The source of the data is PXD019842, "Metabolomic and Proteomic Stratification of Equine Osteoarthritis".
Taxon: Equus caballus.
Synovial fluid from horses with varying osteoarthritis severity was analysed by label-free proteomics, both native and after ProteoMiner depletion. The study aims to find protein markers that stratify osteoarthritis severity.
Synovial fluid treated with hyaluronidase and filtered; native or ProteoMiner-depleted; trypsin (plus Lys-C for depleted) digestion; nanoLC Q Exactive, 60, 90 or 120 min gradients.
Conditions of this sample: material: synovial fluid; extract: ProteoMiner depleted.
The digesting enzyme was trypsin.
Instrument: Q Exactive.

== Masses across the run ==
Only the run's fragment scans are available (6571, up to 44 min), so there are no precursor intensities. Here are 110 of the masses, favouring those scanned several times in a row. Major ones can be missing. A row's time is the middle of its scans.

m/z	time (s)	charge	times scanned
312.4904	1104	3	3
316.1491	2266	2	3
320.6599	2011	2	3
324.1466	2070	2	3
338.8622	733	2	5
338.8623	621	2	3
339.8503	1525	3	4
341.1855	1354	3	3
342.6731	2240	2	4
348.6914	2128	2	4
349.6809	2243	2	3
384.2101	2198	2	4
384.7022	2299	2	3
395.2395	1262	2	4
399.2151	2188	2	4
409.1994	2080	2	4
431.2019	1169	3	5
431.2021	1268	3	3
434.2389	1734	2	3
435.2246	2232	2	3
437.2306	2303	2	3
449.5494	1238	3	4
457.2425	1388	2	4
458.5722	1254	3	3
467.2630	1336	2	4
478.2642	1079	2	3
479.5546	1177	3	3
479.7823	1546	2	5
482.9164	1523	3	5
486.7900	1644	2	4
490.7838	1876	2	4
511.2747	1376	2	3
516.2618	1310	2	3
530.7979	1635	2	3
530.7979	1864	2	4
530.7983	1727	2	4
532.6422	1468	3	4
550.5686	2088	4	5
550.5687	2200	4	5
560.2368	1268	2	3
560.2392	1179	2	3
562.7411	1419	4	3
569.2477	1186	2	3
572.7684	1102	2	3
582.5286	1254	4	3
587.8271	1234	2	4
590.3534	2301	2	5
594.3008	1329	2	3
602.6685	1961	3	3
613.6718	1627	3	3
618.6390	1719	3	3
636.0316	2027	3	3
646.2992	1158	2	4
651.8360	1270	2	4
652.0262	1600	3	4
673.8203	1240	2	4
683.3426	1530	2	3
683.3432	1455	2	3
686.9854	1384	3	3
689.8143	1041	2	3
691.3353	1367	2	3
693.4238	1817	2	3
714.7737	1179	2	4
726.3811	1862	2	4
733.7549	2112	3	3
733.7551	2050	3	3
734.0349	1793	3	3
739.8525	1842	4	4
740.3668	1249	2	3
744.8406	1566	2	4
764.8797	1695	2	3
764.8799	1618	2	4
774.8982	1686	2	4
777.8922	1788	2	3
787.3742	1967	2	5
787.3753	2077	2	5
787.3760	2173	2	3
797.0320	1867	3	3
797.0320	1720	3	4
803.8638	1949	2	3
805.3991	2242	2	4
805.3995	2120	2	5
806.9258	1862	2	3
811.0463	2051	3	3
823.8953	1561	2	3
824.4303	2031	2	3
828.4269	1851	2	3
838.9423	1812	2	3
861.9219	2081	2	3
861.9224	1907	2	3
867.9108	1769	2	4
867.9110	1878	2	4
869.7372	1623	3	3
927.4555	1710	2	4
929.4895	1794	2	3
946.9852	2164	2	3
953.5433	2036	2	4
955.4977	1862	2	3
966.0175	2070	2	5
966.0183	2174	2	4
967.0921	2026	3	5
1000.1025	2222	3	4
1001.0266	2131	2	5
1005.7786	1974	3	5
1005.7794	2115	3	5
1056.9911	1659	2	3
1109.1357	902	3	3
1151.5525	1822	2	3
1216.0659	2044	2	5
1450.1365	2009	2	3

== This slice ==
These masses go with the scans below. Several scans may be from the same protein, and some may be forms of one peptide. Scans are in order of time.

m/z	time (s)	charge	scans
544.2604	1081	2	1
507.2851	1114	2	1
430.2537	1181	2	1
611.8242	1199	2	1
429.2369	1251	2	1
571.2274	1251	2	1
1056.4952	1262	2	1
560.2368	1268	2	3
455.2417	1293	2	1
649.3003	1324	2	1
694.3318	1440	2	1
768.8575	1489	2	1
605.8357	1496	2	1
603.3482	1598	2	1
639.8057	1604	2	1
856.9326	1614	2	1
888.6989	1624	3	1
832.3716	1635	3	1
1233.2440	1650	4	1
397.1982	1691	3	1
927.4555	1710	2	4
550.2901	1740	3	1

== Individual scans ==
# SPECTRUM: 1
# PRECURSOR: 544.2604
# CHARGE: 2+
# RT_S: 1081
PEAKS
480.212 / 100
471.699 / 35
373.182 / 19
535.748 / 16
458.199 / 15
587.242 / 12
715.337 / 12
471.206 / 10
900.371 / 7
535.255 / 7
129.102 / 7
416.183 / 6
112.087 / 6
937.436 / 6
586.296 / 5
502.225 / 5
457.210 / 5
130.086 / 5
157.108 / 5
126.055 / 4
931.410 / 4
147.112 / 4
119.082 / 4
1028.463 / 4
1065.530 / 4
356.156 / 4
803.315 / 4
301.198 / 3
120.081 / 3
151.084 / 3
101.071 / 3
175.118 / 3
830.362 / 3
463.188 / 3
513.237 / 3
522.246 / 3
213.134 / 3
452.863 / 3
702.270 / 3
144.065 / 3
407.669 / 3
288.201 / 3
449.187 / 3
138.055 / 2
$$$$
Possible identities: no confident match

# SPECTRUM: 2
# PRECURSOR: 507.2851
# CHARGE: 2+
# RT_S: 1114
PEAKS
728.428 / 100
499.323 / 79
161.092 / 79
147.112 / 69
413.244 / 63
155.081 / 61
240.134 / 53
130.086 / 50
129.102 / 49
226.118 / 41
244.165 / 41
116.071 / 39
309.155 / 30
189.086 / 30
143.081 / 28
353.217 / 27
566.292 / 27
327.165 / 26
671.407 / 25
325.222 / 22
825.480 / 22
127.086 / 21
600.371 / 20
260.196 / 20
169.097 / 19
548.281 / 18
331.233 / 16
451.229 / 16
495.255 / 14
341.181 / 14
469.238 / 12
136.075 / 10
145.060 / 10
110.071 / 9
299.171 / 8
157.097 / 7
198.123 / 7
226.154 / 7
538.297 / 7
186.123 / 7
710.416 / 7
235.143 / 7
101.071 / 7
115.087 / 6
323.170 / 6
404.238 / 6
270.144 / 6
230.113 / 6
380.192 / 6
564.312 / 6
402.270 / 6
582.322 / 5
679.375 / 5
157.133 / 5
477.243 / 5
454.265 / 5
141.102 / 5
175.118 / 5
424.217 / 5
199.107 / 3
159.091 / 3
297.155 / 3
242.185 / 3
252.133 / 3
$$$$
Possible identities:
- TSPGATPAAIK	99%
Labelled peaks: 147.112 y(1), 260.196 y(2), 331.233 y(3), 402.270 y(4), 499.323 y(5), 600.371 y(6), 671.407 y(7), 728.428 y(8), 825.480 y(9), 413.244 y(9)²⁺, 189.086 b(2), 129.102 y(1)-H2O, 130.086 y(1)-NH3, 242.185 y(2)-H2O, 710.416 y(8)-H2O, 404.238 y(9)-H2O²⁺, 161.092 a(2), 115.087 internal-AA-CO, 127.086 internal-PG-CO, 141.102 internal-PA-CO, 143.081 internal-AA, 155.081 internal-PG, 169.097 internal-PA, 199.107 internal-TP, 226.118 internal-PGA, 230.113 internal-GAT, 240.134 internal-PAA, 252.133 internal-ATP-H2O, 270.144 internal-ATP, 327.165 internal-PGAT, 341.181 internal-ATPA, 353.217 internal-PAAI, 424.217 internal-PGATP, 495.255 internal-PGATPA

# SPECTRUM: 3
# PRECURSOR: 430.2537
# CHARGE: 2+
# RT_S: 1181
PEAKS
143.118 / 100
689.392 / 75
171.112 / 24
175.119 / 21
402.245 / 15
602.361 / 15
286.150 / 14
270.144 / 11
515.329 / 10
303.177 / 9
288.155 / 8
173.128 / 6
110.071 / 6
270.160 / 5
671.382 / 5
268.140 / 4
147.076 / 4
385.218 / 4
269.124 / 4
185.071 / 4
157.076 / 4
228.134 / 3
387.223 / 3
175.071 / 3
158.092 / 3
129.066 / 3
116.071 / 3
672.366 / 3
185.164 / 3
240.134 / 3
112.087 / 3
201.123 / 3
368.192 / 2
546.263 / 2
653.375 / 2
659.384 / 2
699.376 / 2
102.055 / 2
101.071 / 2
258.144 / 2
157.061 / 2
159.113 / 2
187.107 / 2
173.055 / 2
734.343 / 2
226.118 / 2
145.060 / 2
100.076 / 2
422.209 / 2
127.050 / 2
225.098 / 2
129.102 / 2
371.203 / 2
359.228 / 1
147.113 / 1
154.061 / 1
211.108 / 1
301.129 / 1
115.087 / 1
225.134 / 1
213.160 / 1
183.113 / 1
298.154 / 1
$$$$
Possible identities:
- AVSSLVQR	99%
Labelled peaks: 175.119 y(1), 303.177 y(2), 402.245 y(3), 515.329 y(4), 602.361 y(5), 689.392 y(6), 171.112 b(2), 258.144 b(3), 158.092 y(1)-NH3, 286.150 y(2)-NH3, 385.218 y(3)-NH3, 671.382 y(6)-H2O, 672.366 y(6)-NH3, 240.134 b(3)-H2O, 143.118 a(2), 147.076 internal-SS-CO, 157.061 internal-SS-H2O, 159.113 internal-VS-CO, 173.128 internal-SL-CO, 175.071 internal-SS, 183.113 internal-SL-H2O, 185.164 internal-LV-CO, 187.107 internal-VS, 201.123 internal-SL, 213.160 internal-LV, 228.134 internal-VQ, 270.144 internal-SSL-H2O, 288.155 internal-SSL, 387.223 internal-VSSL, 101.071 imm. Q, 112.087 imm. R-NH3

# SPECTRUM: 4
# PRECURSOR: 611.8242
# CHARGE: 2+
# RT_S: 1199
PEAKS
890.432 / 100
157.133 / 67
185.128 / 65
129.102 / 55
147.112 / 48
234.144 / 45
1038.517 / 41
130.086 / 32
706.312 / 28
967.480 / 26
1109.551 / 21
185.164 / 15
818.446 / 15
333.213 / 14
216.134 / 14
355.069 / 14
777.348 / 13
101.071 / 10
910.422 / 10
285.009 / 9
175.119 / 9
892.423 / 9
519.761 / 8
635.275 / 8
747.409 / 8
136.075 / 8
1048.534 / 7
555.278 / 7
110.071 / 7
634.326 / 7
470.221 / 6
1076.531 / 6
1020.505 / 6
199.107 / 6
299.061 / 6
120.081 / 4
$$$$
Possible identities:
- LAAGAQQIDVSK and a sodium ion in place of a proton (+21.982 Da), position not fixed by the fragments	90%
Labelled peaks: 147.112 y(1), 234.144 y(2), 333.213 y(3), 470.221 y(4), 967.480 y(9), 1038.517 y(10), 519.761 y(10)²⁺, 1109.551 y(11), 555.278 y(11)²⁺, 185.128 b(2), 890.432 b(9), 1076.531 b(11), 129.102 y(1)-H2O, 130.086 y(1)-NH3, 216.134 y(2)-H2O, 1020.505 y(10)-H2O, 157.133 a(2), 1048.534 a(11), 101.071 imm. Q

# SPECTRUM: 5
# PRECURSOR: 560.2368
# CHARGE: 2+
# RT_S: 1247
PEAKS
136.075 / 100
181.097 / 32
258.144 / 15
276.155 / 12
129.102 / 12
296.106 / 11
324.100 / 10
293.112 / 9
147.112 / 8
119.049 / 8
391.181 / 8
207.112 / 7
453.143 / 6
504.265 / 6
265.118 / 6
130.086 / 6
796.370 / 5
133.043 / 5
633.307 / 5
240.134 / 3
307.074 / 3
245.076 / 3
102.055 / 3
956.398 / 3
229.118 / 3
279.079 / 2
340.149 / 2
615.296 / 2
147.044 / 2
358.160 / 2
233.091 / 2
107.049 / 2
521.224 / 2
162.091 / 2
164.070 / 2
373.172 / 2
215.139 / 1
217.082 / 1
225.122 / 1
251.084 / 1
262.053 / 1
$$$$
Possible identities:
- YC(+57.02)YELDEK	99%
Labelled peaks: 147.112 y(1), 276.155 y(2), 391.181 y(3), 504.265 y(4), 633.307 y(5), 796.370 y(6), 956.398 y(7), 324.100 b(2), 129.102 y(1)-H2O, 130.086 y(1)-NH3, 258.144 y(2)-H2O, 373.172 y(3)-H2O, 615.296 y(5)-H2O, 296.106 a(2), 217.082 internal-DE-CO, 229.118 internal-LD, 245.076 internal-DE, 265.118 internal-YE-CO, 293.112 internal-YE, 340.149 internal-ELD-H2O, 358.160 internal-ELD, 453.143 internal-C(+57.02)YE, 521.224 internal-YELD, 102.055 imm. E, 133.043 imm. C(cam), 136.075 imm. Y

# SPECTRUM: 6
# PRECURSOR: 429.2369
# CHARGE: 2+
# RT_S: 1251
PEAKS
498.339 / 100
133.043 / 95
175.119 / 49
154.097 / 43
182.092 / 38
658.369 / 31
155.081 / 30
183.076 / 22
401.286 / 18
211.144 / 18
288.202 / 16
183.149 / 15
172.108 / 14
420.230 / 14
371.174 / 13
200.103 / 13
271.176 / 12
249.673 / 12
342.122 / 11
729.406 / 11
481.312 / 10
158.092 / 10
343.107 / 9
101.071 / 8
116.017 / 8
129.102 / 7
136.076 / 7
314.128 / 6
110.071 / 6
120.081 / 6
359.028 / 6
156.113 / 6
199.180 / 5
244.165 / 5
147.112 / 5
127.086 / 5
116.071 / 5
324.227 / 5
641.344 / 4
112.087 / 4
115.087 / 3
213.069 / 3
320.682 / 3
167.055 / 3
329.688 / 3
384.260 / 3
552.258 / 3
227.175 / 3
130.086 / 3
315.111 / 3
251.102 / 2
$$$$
Possible identities:
- QAC(+57.02)PLIR	99%
Labelled peaks: 175.119 y(1), 288.202 y(2), 401.286 y(3), 498.339 y(4), 249.673 y(4)²⁺, 658.369 y(5), 329.688 y(5)²⁺, 729.406 y(6), 200.103 b(2), 158.092 y(1)-NH3, 271.176 y(2)-NH3, 384.260 y(3)-NH3, 481.312 y(4)-NH3, 641.344 y(5)-NH3, 182.092 b(2)-H2O, 183.076 b(2)-NH3, 342.122 b(3)-H2O, 343.107 b(3)-NH3, 552.258 b(5)-H2O, 101.071 a(1), 172.108 a(2), 420.230 precursor-H2O²⁺, 183.149 internal-PL-CO, 199.180 internal-LI-CO, 211.144 internal-PL, 227.175 internal-LI, 324.227 internal-PLI, 371.174 internal-C(+57.02)PL, 112.087 imm. R-NH3, 133.043 imm. C(cam)

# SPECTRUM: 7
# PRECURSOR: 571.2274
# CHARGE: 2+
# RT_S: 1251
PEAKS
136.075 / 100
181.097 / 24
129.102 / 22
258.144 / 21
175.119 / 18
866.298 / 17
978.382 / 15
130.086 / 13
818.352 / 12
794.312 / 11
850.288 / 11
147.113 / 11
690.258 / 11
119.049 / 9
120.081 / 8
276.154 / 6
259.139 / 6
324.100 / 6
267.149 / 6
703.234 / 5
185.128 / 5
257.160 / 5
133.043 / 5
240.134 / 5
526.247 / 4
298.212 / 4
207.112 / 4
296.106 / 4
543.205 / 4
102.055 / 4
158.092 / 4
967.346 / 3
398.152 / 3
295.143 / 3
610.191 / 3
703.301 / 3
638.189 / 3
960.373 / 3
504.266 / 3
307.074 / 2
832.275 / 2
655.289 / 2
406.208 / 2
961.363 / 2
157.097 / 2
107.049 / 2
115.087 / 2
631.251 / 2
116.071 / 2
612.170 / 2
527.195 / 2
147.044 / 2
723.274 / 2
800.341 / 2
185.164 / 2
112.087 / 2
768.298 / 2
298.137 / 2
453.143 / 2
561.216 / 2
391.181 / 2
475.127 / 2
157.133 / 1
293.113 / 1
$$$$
Compared with scan 5, the neutral mass is about 21.98 Da heavier. Recurring here: that scan's b(2), y(1), y(2), y(3) and y(4). Shifted by that mass: that scan's y(5) to 655.289, y(6) to 818.352, y(7) to 978.382.
Possible identities:
- YC(+57.02)YELDEK plus a sodium ion in place of a proton (+21.982 Da), site not determined	90%
Labelled peaks: 147.113 y(1), 276.154 y(2), 391.181 y(3), 504.266 y(4), 655.289 y(5), 818.352 y(6), 978.382 y(7), 324.100 b(2), 638.189 b(4), 866.298 b(6), 129.102 y(1)-H2O, 130.086 y(1)-NH3, 258.144 y(2)-H2O, 800.341 y(6)-H2O, 960.373 y(7)-H2O, 961.363 y(7)-NH3, 296.106 a(2), 610.191 a(4), 475.127 internal-C(+57.02)YE(+21.98), 543.205 internal-YE(+21.98)LD, 102.055 imm. E, 133.043 imm. C(cam), 136.075 imm. Y

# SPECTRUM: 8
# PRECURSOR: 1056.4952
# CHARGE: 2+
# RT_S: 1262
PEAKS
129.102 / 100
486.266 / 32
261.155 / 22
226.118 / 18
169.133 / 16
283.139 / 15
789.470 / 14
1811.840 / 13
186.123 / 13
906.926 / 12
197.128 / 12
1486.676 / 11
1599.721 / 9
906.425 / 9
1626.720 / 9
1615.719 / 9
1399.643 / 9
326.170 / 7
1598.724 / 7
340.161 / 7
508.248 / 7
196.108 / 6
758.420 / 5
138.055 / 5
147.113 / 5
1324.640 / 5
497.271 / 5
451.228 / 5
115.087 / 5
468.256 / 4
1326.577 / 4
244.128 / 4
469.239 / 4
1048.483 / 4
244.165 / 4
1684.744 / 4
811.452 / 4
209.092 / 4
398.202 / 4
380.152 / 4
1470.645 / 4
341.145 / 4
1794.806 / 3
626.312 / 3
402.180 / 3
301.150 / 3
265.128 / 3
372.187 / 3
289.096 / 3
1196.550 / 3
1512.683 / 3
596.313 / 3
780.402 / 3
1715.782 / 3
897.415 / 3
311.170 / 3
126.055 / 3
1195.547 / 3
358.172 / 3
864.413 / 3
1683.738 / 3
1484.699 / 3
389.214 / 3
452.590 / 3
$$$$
Possible identities:
- DGKPVESGFTTEEVQPQNK plus a sodium ion in place of a proton (+21.982 Da), site not determined	90%
Labelled peaks: 147.113 y(1), 261.155 y(2), 389.214 y(3), 486.266 y(4), 864.413 y(7), 1195.547 y(10), 1399.643 y(12), 1486.676 y(13), 1615.719 y(14), 1811.840 y(16), 906.425 y(16)²⁺, 301.150 b(3), 398.202 b(4), 497.271 b(5), 626.312 b(6), 1626.720 b(15), 129.102 y(1)-H2O, 244.128 y(2)-NH3, 372.187 y(3)-NH3, 468.256 y(4)-H2O, 469.239 y(4)-NH3, 1794.806 y(16)-NH3, 897.415 y(16)-H2O²⁺, 283.139 b(3)-H2O, 1598.724 a(15), 326.170 internal-PVE, 340.161 internal-PQN, 906.926 y(16)²⁺ iso1, 1196.550 y(10) iso1, 1599.721 a(15) iso1

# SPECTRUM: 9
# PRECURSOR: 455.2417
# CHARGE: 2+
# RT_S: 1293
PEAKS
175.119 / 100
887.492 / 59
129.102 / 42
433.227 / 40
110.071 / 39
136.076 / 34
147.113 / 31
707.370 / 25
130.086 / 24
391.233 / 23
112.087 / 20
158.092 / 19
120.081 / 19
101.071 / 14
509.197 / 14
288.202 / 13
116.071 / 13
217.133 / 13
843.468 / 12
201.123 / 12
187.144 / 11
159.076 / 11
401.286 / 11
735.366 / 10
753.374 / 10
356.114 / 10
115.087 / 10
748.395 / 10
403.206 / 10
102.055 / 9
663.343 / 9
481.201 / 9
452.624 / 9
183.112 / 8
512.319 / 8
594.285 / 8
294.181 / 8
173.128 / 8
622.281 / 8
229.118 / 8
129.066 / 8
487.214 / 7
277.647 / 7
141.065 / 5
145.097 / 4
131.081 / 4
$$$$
Possible identities:
- TGAQELLR plus a sodium ion in place of a proton (+21.982 Da), site not determined	90%
Labelled peaks: 175.119 y(1), 288.202 y(2), 401.286 y(3), 159.076 b(2), 509.197 b(5), 622.281 b(6), 735.366 b(7), 158.092 y(1)-NH3, 663.343 y(5)-NH3, 141.065 b(2)-H2O, 131.081 a(2), 481.201 a(5), 594.285 a(6), 707.370 a(7), 101.071 imm. Q, 112.087 imm. R-NH3

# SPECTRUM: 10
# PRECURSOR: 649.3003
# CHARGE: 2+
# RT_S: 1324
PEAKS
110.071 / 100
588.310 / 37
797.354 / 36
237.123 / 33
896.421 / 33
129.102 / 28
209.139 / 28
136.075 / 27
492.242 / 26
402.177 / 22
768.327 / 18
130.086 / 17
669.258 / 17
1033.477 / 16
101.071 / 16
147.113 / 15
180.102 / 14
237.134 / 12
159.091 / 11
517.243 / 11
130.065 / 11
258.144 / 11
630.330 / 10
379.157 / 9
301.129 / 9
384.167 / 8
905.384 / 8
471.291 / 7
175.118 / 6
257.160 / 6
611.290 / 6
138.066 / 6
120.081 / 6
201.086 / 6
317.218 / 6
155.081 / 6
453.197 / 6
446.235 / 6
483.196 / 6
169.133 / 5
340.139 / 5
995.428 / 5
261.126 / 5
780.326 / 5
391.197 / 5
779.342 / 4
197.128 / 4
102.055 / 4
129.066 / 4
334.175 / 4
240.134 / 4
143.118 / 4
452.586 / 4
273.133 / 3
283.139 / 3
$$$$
Possible identities:
- TYHVGEQWQK + a sodium ion in place of a proton (+21.982 Da) (site open)	40%
Labelled peaks: 147.113 y(1), 797.354 y(6), 896.421 y(7), 1033.477 y(8), 517.243 y(8)²⁺, 402.177 b(3), 129.102 y(1)-H2O, 130.086 y(1)-NH3, 257.160 y(2)-H2O, 258.144 y(2)-NH3, 779.342 y(6)-H2O, 780.326 y(6)-NH3, 384.167 b(3)-H2O, 237.123 a(2), 209.139 internal-HV-CO, 237.134 internal-HV, 273.133 internal-YH-CO, 301.129 internal-YH, 101.071 imm. Q, 110.071 imm. H, 136.075 imm. Y, 159.091 imm. W

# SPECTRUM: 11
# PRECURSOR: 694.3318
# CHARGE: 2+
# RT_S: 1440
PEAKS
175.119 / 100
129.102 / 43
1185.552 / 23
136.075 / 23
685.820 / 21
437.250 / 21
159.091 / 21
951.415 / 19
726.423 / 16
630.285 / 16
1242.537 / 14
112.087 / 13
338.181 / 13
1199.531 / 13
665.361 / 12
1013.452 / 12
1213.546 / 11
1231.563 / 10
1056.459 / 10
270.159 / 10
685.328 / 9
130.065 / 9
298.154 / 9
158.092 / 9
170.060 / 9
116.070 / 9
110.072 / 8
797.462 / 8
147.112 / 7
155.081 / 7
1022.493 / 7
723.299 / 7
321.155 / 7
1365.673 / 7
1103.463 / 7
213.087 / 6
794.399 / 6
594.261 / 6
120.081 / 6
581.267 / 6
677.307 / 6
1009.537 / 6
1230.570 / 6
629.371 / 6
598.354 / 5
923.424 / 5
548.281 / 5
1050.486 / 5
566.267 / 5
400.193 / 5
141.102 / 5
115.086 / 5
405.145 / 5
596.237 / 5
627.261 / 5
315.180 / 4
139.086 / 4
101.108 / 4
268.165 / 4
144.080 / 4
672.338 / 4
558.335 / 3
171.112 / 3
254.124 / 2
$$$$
Possible identities:
- KWQEEVEVYR, carrying a sodium ion in place of a proton (+21.982 Da) at an undetermined site	90%
Labelled peaks: 175.119 y(1), 338.181 y(2), 437.250 y(3), 665.361 y(5), 794.399 y(6), 630.285 y(9)²⁺, 315.180 b(2), 594.261 b(4), 723.299 b(5), 951.415 b(7), 1050.486 b(8), 1213.546 b(9), 158.092 y(1)-NH3, 321.155 y(2)-NH3, 548.281 y(4)-H2O, 1056.459 y(8)-NH3, 1242.537 y(9)-NH3, 298.154 b(2)-NH3, 101.108 a(1), 566.267 a(4), 923.424 a(7), 1022.493 a(8), 1185.552 a(9), 685.328 precursor-H2O²⁺, 685.820 precursor-NH3²⁺, 112.087 imm. R-NH3, 136.075 imm. Y, 159.091 imm. W

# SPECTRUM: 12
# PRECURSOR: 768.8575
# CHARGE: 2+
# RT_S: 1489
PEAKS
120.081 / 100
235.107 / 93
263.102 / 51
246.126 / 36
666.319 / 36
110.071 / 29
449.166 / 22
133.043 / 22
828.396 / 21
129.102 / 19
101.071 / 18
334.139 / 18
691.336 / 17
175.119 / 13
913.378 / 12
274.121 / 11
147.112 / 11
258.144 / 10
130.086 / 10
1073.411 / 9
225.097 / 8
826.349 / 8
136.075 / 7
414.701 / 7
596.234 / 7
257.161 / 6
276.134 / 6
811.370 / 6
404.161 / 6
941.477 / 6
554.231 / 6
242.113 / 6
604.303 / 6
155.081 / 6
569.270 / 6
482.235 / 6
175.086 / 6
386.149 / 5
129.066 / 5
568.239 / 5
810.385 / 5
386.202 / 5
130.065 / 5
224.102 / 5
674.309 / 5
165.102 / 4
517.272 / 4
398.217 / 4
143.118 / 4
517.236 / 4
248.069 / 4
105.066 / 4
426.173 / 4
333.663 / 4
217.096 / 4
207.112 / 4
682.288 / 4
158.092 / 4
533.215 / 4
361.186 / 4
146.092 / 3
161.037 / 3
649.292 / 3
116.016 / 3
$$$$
Possible identities:
- DFADFIHSSNQQK	99%
Labelled peaks: 147.112 y(1), 517.272 y(4), 604.303 y(5), 691.336 y(6), 828.396 y(7), 414.701 y(7)²⁺, 941.477 y(8), 263.102 b(2), 334.139 b(3), 449.166 b(4), 596.234 b(5), 129.102 y(1)-H2O, 130.086 y(1)-NH3, 257.161 y(2)-H2O, 258.144 y(2)-NH3, 386.202 y(3)-NH3, 674.309 y(6)-NH3, 810.385 y(7)-H2O, 811.370 y(7)-NH3, 235.107 a(2), 568.239 a(5), 225.097 internal-HS, 398.217 internal-FIH, 426.173 internal-HSSN, 101.071 imm. Q, 110.071 imm. H, 120.081 imm. F

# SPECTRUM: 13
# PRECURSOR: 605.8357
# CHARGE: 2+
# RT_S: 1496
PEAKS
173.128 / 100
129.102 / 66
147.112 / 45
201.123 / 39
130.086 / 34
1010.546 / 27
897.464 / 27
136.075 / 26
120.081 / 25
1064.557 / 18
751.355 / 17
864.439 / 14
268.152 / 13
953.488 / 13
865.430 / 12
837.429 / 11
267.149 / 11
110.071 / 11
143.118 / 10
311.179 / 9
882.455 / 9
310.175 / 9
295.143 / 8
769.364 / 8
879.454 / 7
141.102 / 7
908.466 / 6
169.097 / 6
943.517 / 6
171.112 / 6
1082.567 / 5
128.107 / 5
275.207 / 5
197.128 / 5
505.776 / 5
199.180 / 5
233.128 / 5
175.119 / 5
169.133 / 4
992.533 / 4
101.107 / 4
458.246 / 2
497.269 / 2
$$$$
Possible identities:
- SLLGTLEEAKK plus a sodium ion in place of a proton (+21.982 Da), site not determined	90%
Labelled peaks: 147.112 y(1), 275.207 y(2), 497.269 y(4), 897.464 y(8), 1010.546 y(9), 505.776 y(9)²⁺, 201.123 b(2), 865.430 b(8), 1064.557 b(10), 129.102 y(1)-H2O, 130.086 y(1)-NH3, 879.454 y(8)-H2O, 992.533 y(9)-H2O, 173.128 a(2), 837.429 a(8), 143.118 internal-LG-CO, 171.112 internal-LG, 101.107 imm. K

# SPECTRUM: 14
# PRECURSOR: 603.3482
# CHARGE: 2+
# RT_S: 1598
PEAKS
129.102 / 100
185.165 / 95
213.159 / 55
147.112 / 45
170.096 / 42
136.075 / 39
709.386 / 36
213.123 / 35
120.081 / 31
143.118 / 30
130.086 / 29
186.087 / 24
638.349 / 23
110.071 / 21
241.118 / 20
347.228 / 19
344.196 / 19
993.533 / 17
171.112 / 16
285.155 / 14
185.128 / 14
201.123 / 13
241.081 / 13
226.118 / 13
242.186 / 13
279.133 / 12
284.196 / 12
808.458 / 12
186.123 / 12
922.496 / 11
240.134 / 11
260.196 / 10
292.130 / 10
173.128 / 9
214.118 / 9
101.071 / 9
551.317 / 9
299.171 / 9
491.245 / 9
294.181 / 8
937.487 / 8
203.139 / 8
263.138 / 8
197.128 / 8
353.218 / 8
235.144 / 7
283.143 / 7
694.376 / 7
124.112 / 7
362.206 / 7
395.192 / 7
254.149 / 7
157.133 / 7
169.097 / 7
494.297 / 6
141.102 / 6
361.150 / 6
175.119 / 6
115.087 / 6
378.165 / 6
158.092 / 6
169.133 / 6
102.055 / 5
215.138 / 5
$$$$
Possible identities: not identified

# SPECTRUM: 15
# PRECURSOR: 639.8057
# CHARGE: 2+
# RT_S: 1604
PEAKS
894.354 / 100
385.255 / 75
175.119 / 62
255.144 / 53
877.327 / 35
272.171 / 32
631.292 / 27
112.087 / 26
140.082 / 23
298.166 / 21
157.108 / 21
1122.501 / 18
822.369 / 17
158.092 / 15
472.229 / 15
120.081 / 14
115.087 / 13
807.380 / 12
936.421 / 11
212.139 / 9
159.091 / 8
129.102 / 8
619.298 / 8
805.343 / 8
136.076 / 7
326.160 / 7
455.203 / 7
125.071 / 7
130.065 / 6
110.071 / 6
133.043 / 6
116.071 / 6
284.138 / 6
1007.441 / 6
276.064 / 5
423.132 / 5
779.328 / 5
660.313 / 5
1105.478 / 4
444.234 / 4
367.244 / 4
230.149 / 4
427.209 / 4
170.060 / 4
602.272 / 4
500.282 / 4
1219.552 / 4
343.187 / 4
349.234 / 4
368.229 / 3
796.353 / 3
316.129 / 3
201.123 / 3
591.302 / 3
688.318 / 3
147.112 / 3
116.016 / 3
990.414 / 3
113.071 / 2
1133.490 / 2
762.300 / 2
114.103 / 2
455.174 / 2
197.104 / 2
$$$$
Possible identities:
- RWEFC(+57.02)DIPR	99%
Labelled peaks: 175.119 y(1), 272.171 y(2), 385.255 y(3), 500.282 y(4), 660.313 y(5), 807.380 y(6), 936.421 y(7), 1122.501 y(8), 343.187 b(2), 472.229 b(3), 619.298 b(4), 779.328 b(5), 894.354 b(6), 1007.441 b(7), 157.108 y(1)-H2O, 158.092 y(1)-NH3, 255.144 y(2)-NH3, 367.244 y(3)-H2O, 368.229 y(3)-NH3, 1105.478 y(8)-NH3, 326.160 b(2)-NH3, 455.203 b(3)-NH3, 602.272 b(4)-NH3, 762.300 b(5)-NH3, 877.327 b(6)-NH3, 990.414 b(7)-NH3, 444.234 a(3), 591.302 a(4), 631.292 precursor-NH3²⁺, 276.064 internal-C(+57.02)D, 316.129 internal-WE, 423.132 internal-FC(+57.02)D, 112.087 imm. R-NH3, 120.081 imm. F, 133.043 imm. C(cam), 159.091 imm. W

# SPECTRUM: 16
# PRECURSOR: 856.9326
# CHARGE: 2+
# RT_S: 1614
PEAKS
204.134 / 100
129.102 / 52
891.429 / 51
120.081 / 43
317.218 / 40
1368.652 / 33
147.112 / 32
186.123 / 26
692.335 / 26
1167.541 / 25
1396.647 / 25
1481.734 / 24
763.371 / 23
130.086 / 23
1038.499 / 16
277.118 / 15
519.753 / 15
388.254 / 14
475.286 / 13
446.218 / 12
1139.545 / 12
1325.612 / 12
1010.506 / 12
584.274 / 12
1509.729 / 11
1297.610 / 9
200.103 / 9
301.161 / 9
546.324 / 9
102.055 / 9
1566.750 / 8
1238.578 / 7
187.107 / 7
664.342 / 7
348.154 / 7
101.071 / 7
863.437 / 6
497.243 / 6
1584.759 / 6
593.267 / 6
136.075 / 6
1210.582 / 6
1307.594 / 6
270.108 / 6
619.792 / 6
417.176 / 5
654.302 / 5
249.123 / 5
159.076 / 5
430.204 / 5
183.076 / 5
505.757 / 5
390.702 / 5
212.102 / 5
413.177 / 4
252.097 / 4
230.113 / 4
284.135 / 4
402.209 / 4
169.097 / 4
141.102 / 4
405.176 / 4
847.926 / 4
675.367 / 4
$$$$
Possible identities:
- SGREYVAQFEASALGK	99%
Labelled peaks: 147.112 y(1), 204.134 y(2), 317.218 y(3), 388.254 y(4), 475.286 y(5), 546.324 y(6), 675.367 y(7), 301.161 b(3), 430.204 b(4), 593.267 b(5), 692.335 b(6), 763.371 b(7), 891.429 b(8), 446.218 b(8)²⁺, 1038.499 b(9), 519.753 b(9)²⁺, 1167.541 b(10), 584.274 b(10)²⁺, 1238.578 b(11), 619.792 b(11)²⁺, 1325.612 b(12), 1396.647 b(13), 1509.729 b(14), 1566.750 b(15), 129.102 y(1)-H2O, 130.086 y(1)-NH3, 186.123 y(2)-H2O, 187.107 y(2)-NH3, 284.135 b(3)-NH3, 413.177 b(4)-NH3, 1307.594 b(12)-H2O, 654.302 b(12)-H2O²⁺, 402.209 a(4), 664.342 a(6), 863.437 a(8), 1010.506 a(9), 1139.545 a(10), 1210.582 a(11), 1297.610 a(12), 1368.652 a(13), 1481.734 a(14), 847.926 precursor-H2O²⁺, 159.076 internal-AS, 200.103 internal-AQ, 212.102 internal-ASA-H2O, 230.113 internal-ASA, 249.123 internal-FE-CO, 277.118 internal-FE, 348.154 internal-FEA, 405.176 internal-QFE, 101.071 imm. Q, 102.055 imm. E, 120.081 imm. F, 136.075 imm. Y

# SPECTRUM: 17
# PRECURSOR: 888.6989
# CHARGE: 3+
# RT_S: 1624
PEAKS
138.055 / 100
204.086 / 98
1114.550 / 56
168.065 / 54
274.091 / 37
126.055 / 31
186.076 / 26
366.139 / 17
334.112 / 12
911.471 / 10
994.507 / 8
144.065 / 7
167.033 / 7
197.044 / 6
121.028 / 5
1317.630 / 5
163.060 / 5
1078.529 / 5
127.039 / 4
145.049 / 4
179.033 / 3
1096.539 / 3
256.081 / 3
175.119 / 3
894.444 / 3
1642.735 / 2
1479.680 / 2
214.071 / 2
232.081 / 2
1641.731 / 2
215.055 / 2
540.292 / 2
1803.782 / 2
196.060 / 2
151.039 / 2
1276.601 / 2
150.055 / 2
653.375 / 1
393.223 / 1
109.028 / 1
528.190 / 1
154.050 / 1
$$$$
Possible identities:
- NGSLFAFR, glycosylated (about 1752 Da of glycan, composition uncertain), taking the precursor as the M+1 isotope peak	90%
Labelled peaks: 175.119 y(1), 393.223 y(3), 540.292 y(4), 653.375 y(5), 138.055 ox HexNAc fragment, 144.065 ox HexNAc fragment, 168.065 ox HexNAc-2H2O, 186.076 ox HexNAc-H2O, 204.086 ox HexNAc, 274.091 ox NeuAc-H2O, 366.139 ox HexHexNAc, 528.190 ox Hex2HexNAc, 911.471 Y0, 1114.550 Y1, 1317.630 Y2, 1479.680 Y3, 1641.731 Y4, 1803.782 Y5, 1642.735 Y4 iso1

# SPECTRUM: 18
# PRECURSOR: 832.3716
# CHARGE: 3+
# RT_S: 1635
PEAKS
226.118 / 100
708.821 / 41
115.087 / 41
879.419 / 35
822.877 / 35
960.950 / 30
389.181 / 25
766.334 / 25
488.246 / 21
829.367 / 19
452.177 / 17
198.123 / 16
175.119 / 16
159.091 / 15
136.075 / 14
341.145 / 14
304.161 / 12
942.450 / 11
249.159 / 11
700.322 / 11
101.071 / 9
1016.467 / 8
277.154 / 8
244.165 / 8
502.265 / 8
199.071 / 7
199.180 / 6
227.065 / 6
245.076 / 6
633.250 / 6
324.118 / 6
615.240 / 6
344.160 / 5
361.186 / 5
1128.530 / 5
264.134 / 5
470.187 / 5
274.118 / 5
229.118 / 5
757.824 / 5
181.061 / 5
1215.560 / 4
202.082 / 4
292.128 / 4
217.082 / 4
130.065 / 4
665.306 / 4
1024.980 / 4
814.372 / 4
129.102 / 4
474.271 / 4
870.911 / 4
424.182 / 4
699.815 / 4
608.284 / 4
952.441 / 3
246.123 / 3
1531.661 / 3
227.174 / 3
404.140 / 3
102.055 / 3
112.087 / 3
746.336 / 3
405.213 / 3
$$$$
Possible identities: unknown

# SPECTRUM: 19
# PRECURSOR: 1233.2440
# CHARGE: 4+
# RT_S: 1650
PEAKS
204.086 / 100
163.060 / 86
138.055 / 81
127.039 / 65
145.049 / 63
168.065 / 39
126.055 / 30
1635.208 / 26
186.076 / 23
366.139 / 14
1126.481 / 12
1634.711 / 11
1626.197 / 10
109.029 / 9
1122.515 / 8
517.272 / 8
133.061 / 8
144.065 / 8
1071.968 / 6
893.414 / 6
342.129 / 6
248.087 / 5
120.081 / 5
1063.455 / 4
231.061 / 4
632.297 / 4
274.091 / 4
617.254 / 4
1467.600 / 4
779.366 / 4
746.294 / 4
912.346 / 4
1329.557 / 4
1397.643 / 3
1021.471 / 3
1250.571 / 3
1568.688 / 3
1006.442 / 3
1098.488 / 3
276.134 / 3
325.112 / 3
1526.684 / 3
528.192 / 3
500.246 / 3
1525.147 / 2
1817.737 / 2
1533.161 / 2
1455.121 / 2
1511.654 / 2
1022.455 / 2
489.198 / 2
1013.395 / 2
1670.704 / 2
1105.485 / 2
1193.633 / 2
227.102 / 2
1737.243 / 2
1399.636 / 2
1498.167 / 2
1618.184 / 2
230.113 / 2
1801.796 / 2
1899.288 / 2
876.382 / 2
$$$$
Possible identities:
- YRC(+57.02)N(+1864.63)DTIPEDFQEFQTQNFDRLDN	90%
Labelled peaks: 133.061 y(1), 248.087 y(2), 517.272 y(4), 632.297 y(5), 779.366 y(6), 893.414 y(7), 1021.471 y(8), 1122.515 y(9), 1250.571 y(10), 1397.643 y(11), 1526.684 y(12), 1801.796 y(14), 1071.968 y(17)²⁺, 231.061 y(2)-NH3, 500.246 y(4)-NH3, 876.382 y(7)-NH3, 1105.485 y(9)-NH3, 1063.455 y(17)-NH3²⁺, 138.055 ox HexNAc fragment, 144.065 ox HexNAc fragment, 168.065 ox HexNAc-2H2O, 186.076 ox HexNAc-H2O, 204.086 ox HexNAc, 366.139 ox HexHexNAc, 528.192 ox Hex2HexNAc, 1022.455 Y0³⁺, 1533.161 Y0²⁺, 1634.711 Y1²⁺, 227.102 internal-PE, 230.113 internal-QT, 276.134 internal-FQ, 342.129 internal-PED, 489.198 internal-PEDF, 617.254 internal-PEDFQ, 746.294 internal-PEDFQE, 120.081 imm. F, 1635.208 Y1²⁺ iso1

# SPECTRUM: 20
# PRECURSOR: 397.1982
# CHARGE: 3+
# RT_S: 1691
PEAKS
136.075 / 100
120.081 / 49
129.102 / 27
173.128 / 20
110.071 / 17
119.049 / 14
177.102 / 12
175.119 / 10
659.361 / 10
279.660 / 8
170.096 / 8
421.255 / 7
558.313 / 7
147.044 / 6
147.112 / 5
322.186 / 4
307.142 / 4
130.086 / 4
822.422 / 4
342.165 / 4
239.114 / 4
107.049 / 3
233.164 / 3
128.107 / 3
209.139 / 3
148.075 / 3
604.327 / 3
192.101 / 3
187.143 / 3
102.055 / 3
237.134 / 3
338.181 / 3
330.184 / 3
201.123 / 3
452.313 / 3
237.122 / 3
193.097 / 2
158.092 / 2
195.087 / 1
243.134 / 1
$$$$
Possible identities:
- YGFYTHVFR	99%
Labelled peaks: 175.119 y(1), 322.186 y(2), 421.255 y(3), 558.313 y(4), 279.660 y(4)²⁺, 659.361 y(5), 330.184 y(5)²⁺, 822.422 y(6), 158.092 y(1)-NH3, 193.097 a(2), 209.139 internal-HV-CO, 237.134 internal-HV, 239.114 internal-TH, 338.181 internal-THV, 110.071 imm. H, 120.081 imm. F, 136.075 imm. Y

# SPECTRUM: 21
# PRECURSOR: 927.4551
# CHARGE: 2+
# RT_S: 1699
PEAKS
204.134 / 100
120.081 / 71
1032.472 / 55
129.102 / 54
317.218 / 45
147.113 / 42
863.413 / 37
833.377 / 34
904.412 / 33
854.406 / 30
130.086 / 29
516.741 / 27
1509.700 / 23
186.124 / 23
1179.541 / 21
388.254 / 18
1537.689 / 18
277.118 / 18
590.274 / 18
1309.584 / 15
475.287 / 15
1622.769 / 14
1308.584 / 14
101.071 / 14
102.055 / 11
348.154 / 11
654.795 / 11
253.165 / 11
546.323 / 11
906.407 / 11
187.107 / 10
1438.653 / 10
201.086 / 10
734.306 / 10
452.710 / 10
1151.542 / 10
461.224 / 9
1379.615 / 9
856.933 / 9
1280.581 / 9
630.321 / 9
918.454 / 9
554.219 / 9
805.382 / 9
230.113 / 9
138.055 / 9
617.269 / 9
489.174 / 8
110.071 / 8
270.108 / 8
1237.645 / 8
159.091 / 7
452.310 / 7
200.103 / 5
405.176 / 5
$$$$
Possible identities:
- (+26.02)-DSGREYVAQFEASALGK	45%
Labelled peaks: 147.113 y(1), 204.134 y(2), 317.218 y(3), 388.254 y(4), 475.287 y(5), 546.323 y(6), 856.933 y(16)²⁺, 734.306 b(6), 833.377 b(7), 904.412 b(8), 452.710 b(8)²⁺, 1032.472 b(9), 516.741 b(9)²⁺, 1179.541 b(10), 590.274 b(10)²⁺, 1308.584 b(11), 654.795 b(11)²⁺, 1379.615 b(12), 1537.689 b(14), 854.406 b(16)²⁺, 129.102 y(1)-H2O, 130.086 y(1)-NH3, 186.124 y(2)-H2O, 187.107 y(2)-NH3, 554.219 b(5)-NH3, 201.086 a(2), 805.382 a(7), 1151.542 a(10), 1280.581 a(11), 1509.700 a(14), 918.454 precursor-H2O²⁺, 200.103 internal-AQ, 230.113 internal-ASA, 277.118 internal-FE, 348.154 internal-FEA, 405.176 internal-QFE, 101.071 imm. Q, 102.055 imm. E, 120.081 imm. F, 1309.584 b(11) iso1

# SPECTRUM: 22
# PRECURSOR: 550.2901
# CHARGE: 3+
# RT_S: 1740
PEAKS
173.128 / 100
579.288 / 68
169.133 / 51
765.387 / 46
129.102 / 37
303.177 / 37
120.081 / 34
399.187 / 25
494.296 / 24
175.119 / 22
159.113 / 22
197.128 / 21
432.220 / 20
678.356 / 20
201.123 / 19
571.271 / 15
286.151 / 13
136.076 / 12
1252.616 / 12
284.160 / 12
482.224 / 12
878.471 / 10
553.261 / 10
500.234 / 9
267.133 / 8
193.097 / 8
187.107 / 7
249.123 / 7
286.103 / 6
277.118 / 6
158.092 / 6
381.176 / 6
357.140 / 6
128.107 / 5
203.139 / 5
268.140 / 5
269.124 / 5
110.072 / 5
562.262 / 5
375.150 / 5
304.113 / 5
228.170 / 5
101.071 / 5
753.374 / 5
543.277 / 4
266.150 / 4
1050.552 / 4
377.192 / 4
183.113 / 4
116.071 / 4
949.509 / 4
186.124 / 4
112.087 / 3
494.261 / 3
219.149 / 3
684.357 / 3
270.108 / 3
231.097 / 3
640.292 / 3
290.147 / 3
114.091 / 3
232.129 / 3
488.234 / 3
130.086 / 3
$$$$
Possible identities:
- SLPVSDTALSVFEQR	99%
Labelled peaks: 175.119 y(1), 303.177 y(2), 432.220 y(3), 579.288 y(4), 290.147 y(4)²⁺, 678.356 y(5), 765.387 y(6), 878.471 y(7), 949.509 y(8), 1050.552 y(9), 1252.616 y(11), 201.123 b(2), 158.092 y(1)-NH3, 286.151 y(2)-NH3, 562.262 y(4)-NH3, 183.113 b(2)-H2O, 753.374 b(8)-H2O, 173.128 a(2), 159.113 internal-VS-CO, 169.133 internal-PV-CO, 187.107 internal-VS, 197.128 internal-PV, 249.123 internal-FE-CO, 266.150 internal-PVS-H2O, 277.118 internal-FE, 284.160 internal-PVS, 286.103 internal-SDT-H2O, 304.113 internal-SDT, 375.150 internal-SDTA, 399.187 internal-PVSD, 500.234 internal-PVSDT, 571.271 internal-PVSDTA, 101.071 imm. Q, 112.087 imm. R-NH3, 120.081 imm. F

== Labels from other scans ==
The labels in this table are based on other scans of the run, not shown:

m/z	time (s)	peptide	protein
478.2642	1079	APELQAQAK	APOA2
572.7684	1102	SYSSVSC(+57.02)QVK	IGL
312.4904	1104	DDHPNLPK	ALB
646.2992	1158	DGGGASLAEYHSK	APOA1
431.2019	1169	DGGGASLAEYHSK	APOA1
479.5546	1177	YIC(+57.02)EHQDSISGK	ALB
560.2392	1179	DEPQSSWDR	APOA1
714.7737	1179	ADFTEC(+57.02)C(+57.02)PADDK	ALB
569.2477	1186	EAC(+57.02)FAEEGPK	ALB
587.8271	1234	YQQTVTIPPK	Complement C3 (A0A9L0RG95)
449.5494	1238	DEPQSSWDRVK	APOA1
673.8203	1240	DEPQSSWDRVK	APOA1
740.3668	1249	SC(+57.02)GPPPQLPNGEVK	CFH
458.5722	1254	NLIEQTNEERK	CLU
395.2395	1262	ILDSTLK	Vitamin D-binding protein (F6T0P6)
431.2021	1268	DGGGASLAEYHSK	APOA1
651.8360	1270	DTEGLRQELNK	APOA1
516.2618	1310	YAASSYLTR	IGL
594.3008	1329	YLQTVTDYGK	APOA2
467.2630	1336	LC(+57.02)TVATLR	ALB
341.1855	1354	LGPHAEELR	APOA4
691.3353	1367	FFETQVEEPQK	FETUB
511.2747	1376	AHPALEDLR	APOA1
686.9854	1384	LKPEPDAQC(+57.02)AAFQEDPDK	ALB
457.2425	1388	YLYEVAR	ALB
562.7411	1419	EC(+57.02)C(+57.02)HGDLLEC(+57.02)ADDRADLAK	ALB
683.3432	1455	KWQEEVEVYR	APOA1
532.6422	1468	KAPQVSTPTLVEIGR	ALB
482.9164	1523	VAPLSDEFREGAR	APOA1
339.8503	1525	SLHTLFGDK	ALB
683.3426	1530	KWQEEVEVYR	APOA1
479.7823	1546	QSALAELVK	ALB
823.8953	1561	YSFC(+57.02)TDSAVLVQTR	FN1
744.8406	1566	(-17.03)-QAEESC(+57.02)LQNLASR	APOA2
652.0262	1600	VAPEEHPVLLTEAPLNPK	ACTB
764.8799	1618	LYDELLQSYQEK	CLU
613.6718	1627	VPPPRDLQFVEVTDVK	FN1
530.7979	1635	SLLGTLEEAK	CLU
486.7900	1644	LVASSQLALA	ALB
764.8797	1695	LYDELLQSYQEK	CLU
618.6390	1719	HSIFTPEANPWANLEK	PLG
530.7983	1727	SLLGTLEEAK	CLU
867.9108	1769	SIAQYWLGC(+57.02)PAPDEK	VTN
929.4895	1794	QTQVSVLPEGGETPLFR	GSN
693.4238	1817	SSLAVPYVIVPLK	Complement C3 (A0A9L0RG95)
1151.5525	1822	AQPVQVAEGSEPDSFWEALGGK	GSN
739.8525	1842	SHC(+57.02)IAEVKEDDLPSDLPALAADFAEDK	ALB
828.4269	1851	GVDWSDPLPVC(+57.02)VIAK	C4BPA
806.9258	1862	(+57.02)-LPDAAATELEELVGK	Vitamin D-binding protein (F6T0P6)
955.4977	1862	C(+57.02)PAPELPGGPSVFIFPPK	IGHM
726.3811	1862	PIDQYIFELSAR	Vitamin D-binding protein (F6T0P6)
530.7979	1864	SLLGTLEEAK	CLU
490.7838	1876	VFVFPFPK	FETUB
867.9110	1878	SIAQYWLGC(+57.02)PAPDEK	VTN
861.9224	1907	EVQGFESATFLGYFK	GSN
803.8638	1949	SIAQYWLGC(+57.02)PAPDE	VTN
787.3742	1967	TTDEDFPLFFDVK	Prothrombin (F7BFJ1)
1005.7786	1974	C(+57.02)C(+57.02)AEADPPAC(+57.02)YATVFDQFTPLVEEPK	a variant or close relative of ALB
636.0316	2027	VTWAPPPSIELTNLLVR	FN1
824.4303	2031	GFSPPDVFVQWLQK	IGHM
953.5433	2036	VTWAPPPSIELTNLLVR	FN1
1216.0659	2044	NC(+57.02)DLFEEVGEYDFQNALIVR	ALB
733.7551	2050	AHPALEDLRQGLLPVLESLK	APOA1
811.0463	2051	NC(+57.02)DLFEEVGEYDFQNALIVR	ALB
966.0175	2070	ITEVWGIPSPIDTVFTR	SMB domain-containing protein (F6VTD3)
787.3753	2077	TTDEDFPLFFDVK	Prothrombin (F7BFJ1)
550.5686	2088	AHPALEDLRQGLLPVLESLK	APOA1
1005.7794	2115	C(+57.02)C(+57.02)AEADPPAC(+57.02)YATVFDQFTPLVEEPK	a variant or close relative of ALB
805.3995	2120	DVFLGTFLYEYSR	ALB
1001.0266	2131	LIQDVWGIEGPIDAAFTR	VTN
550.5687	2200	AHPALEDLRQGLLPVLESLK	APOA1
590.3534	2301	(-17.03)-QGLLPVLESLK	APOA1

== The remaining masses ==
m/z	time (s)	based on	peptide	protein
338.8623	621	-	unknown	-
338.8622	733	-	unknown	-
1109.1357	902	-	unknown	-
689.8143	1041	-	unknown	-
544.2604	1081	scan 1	unknown	-
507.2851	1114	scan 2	TSPGATPAAIK	CAPG
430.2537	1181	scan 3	AVSSLVQR	BPIFA2
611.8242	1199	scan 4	LAAGAQQIDVSK + a sodium ion in place of a proton (+21.982 Da) (site open)	PLG
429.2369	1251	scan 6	QAC(+57.02)PLIR	BPIFA2
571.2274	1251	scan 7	YC(+57.02)YELDEK plus a sodium ion in place of a proton (+21.982 Da), site not determined	VTN
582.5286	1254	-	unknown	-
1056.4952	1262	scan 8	DGKPVESGFTTEEVQPQNK, carrying a sodium ion in place of a proton (+21.982 Da) at an undetermined site	IGHM
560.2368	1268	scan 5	YC(+57.02)YELDEK	VTN
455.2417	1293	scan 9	TGAQELLR + a sodium ion in place of a proton (+21.982 Da) (site open)	GSN
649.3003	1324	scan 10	TYHVGEQWQK + a sodium ion in place of a proton (+21.982 Da) (site open) (only a guess)	FN1, if the peptide is right
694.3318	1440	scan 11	KWQEEVEVYR with a sodium ion in place of a proton (+21.982 Da); the site is not settled	APOA1
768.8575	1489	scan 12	DFADFIHSSNQQK	A2M
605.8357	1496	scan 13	SLLGTLEEAKK plus a sodium ion in place of a proton (+21.982 Da), site not determined	CLU
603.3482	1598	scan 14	unknown	-
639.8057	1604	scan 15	RWEFC(+57.02)DIPR	PLG
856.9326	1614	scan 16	SGREYVAQFEASALGK	APOA1
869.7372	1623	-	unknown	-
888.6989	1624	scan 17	NGSLFAFR plus an N-glycan near 1752 Da; its composition is open, taking the precursor as the M+1 isotope peak	VTN
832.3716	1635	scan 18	unknown	-
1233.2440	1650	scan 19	YRC(+57.02)N(+1864.63)DTIPEDFQEFQTQNFDRLDN	THBS4
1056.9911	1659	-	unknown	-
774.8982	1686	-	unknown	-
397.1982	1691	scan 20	YGFYTHVFR	Prothrombin (F7BFJ1)
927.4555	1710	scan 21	(+26.02)-DSGREYVAQFEASALGK (only a guess)	APOA1, if the peptide is right
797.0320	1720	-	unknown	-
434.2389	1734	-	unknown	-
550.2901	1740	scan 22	SLPVSDTALSVFEQR	C8G
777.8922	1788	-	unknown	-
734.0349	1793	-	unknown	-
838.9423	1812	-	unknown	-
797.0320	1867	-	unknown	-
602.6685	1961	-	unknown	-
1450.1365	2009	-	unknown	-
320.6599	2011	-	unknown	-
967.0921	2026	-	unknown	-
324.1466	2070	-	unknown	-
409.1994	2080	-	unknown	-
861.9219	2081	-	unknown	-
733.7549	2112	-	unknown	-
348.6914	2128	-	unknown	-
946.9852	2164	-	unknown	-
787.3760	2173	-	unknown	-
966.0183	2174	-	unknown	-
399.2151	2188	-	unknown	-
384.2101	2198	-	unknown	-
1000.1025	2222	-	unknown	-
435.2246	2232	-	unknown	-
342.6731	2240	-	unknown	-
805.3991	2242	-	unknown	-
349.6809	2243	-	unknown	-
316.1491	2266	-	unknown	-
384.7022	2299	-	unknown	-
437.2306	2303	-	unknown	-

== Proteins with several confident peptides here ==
- Scans 3 and 6: 2 peptides of BPI fold containing family A member 2 (BPIFA2, F7DU87). These scans cover residues 207-221 of its 249 residues.
- Scans 4 and 15: 2 peptides of Plasminogen (PLG, A0A9L0SQ87). These scans cover residues 320-328 and 713-724 of its 878 residues.
- Scans 5, 7 and 17: 2 peptides of Vitronectin (VTN, F6V881). These scans cover residues 173-180 and 183-190 of its 485 residues.
- Scans 11 and 16: 2 peptides of Apolipoprotein A-I (APOA1, A0A9L0RR06). These scans cover residues 48-63 and 130-139 of its 251 residues. Scan 21 may belong here too.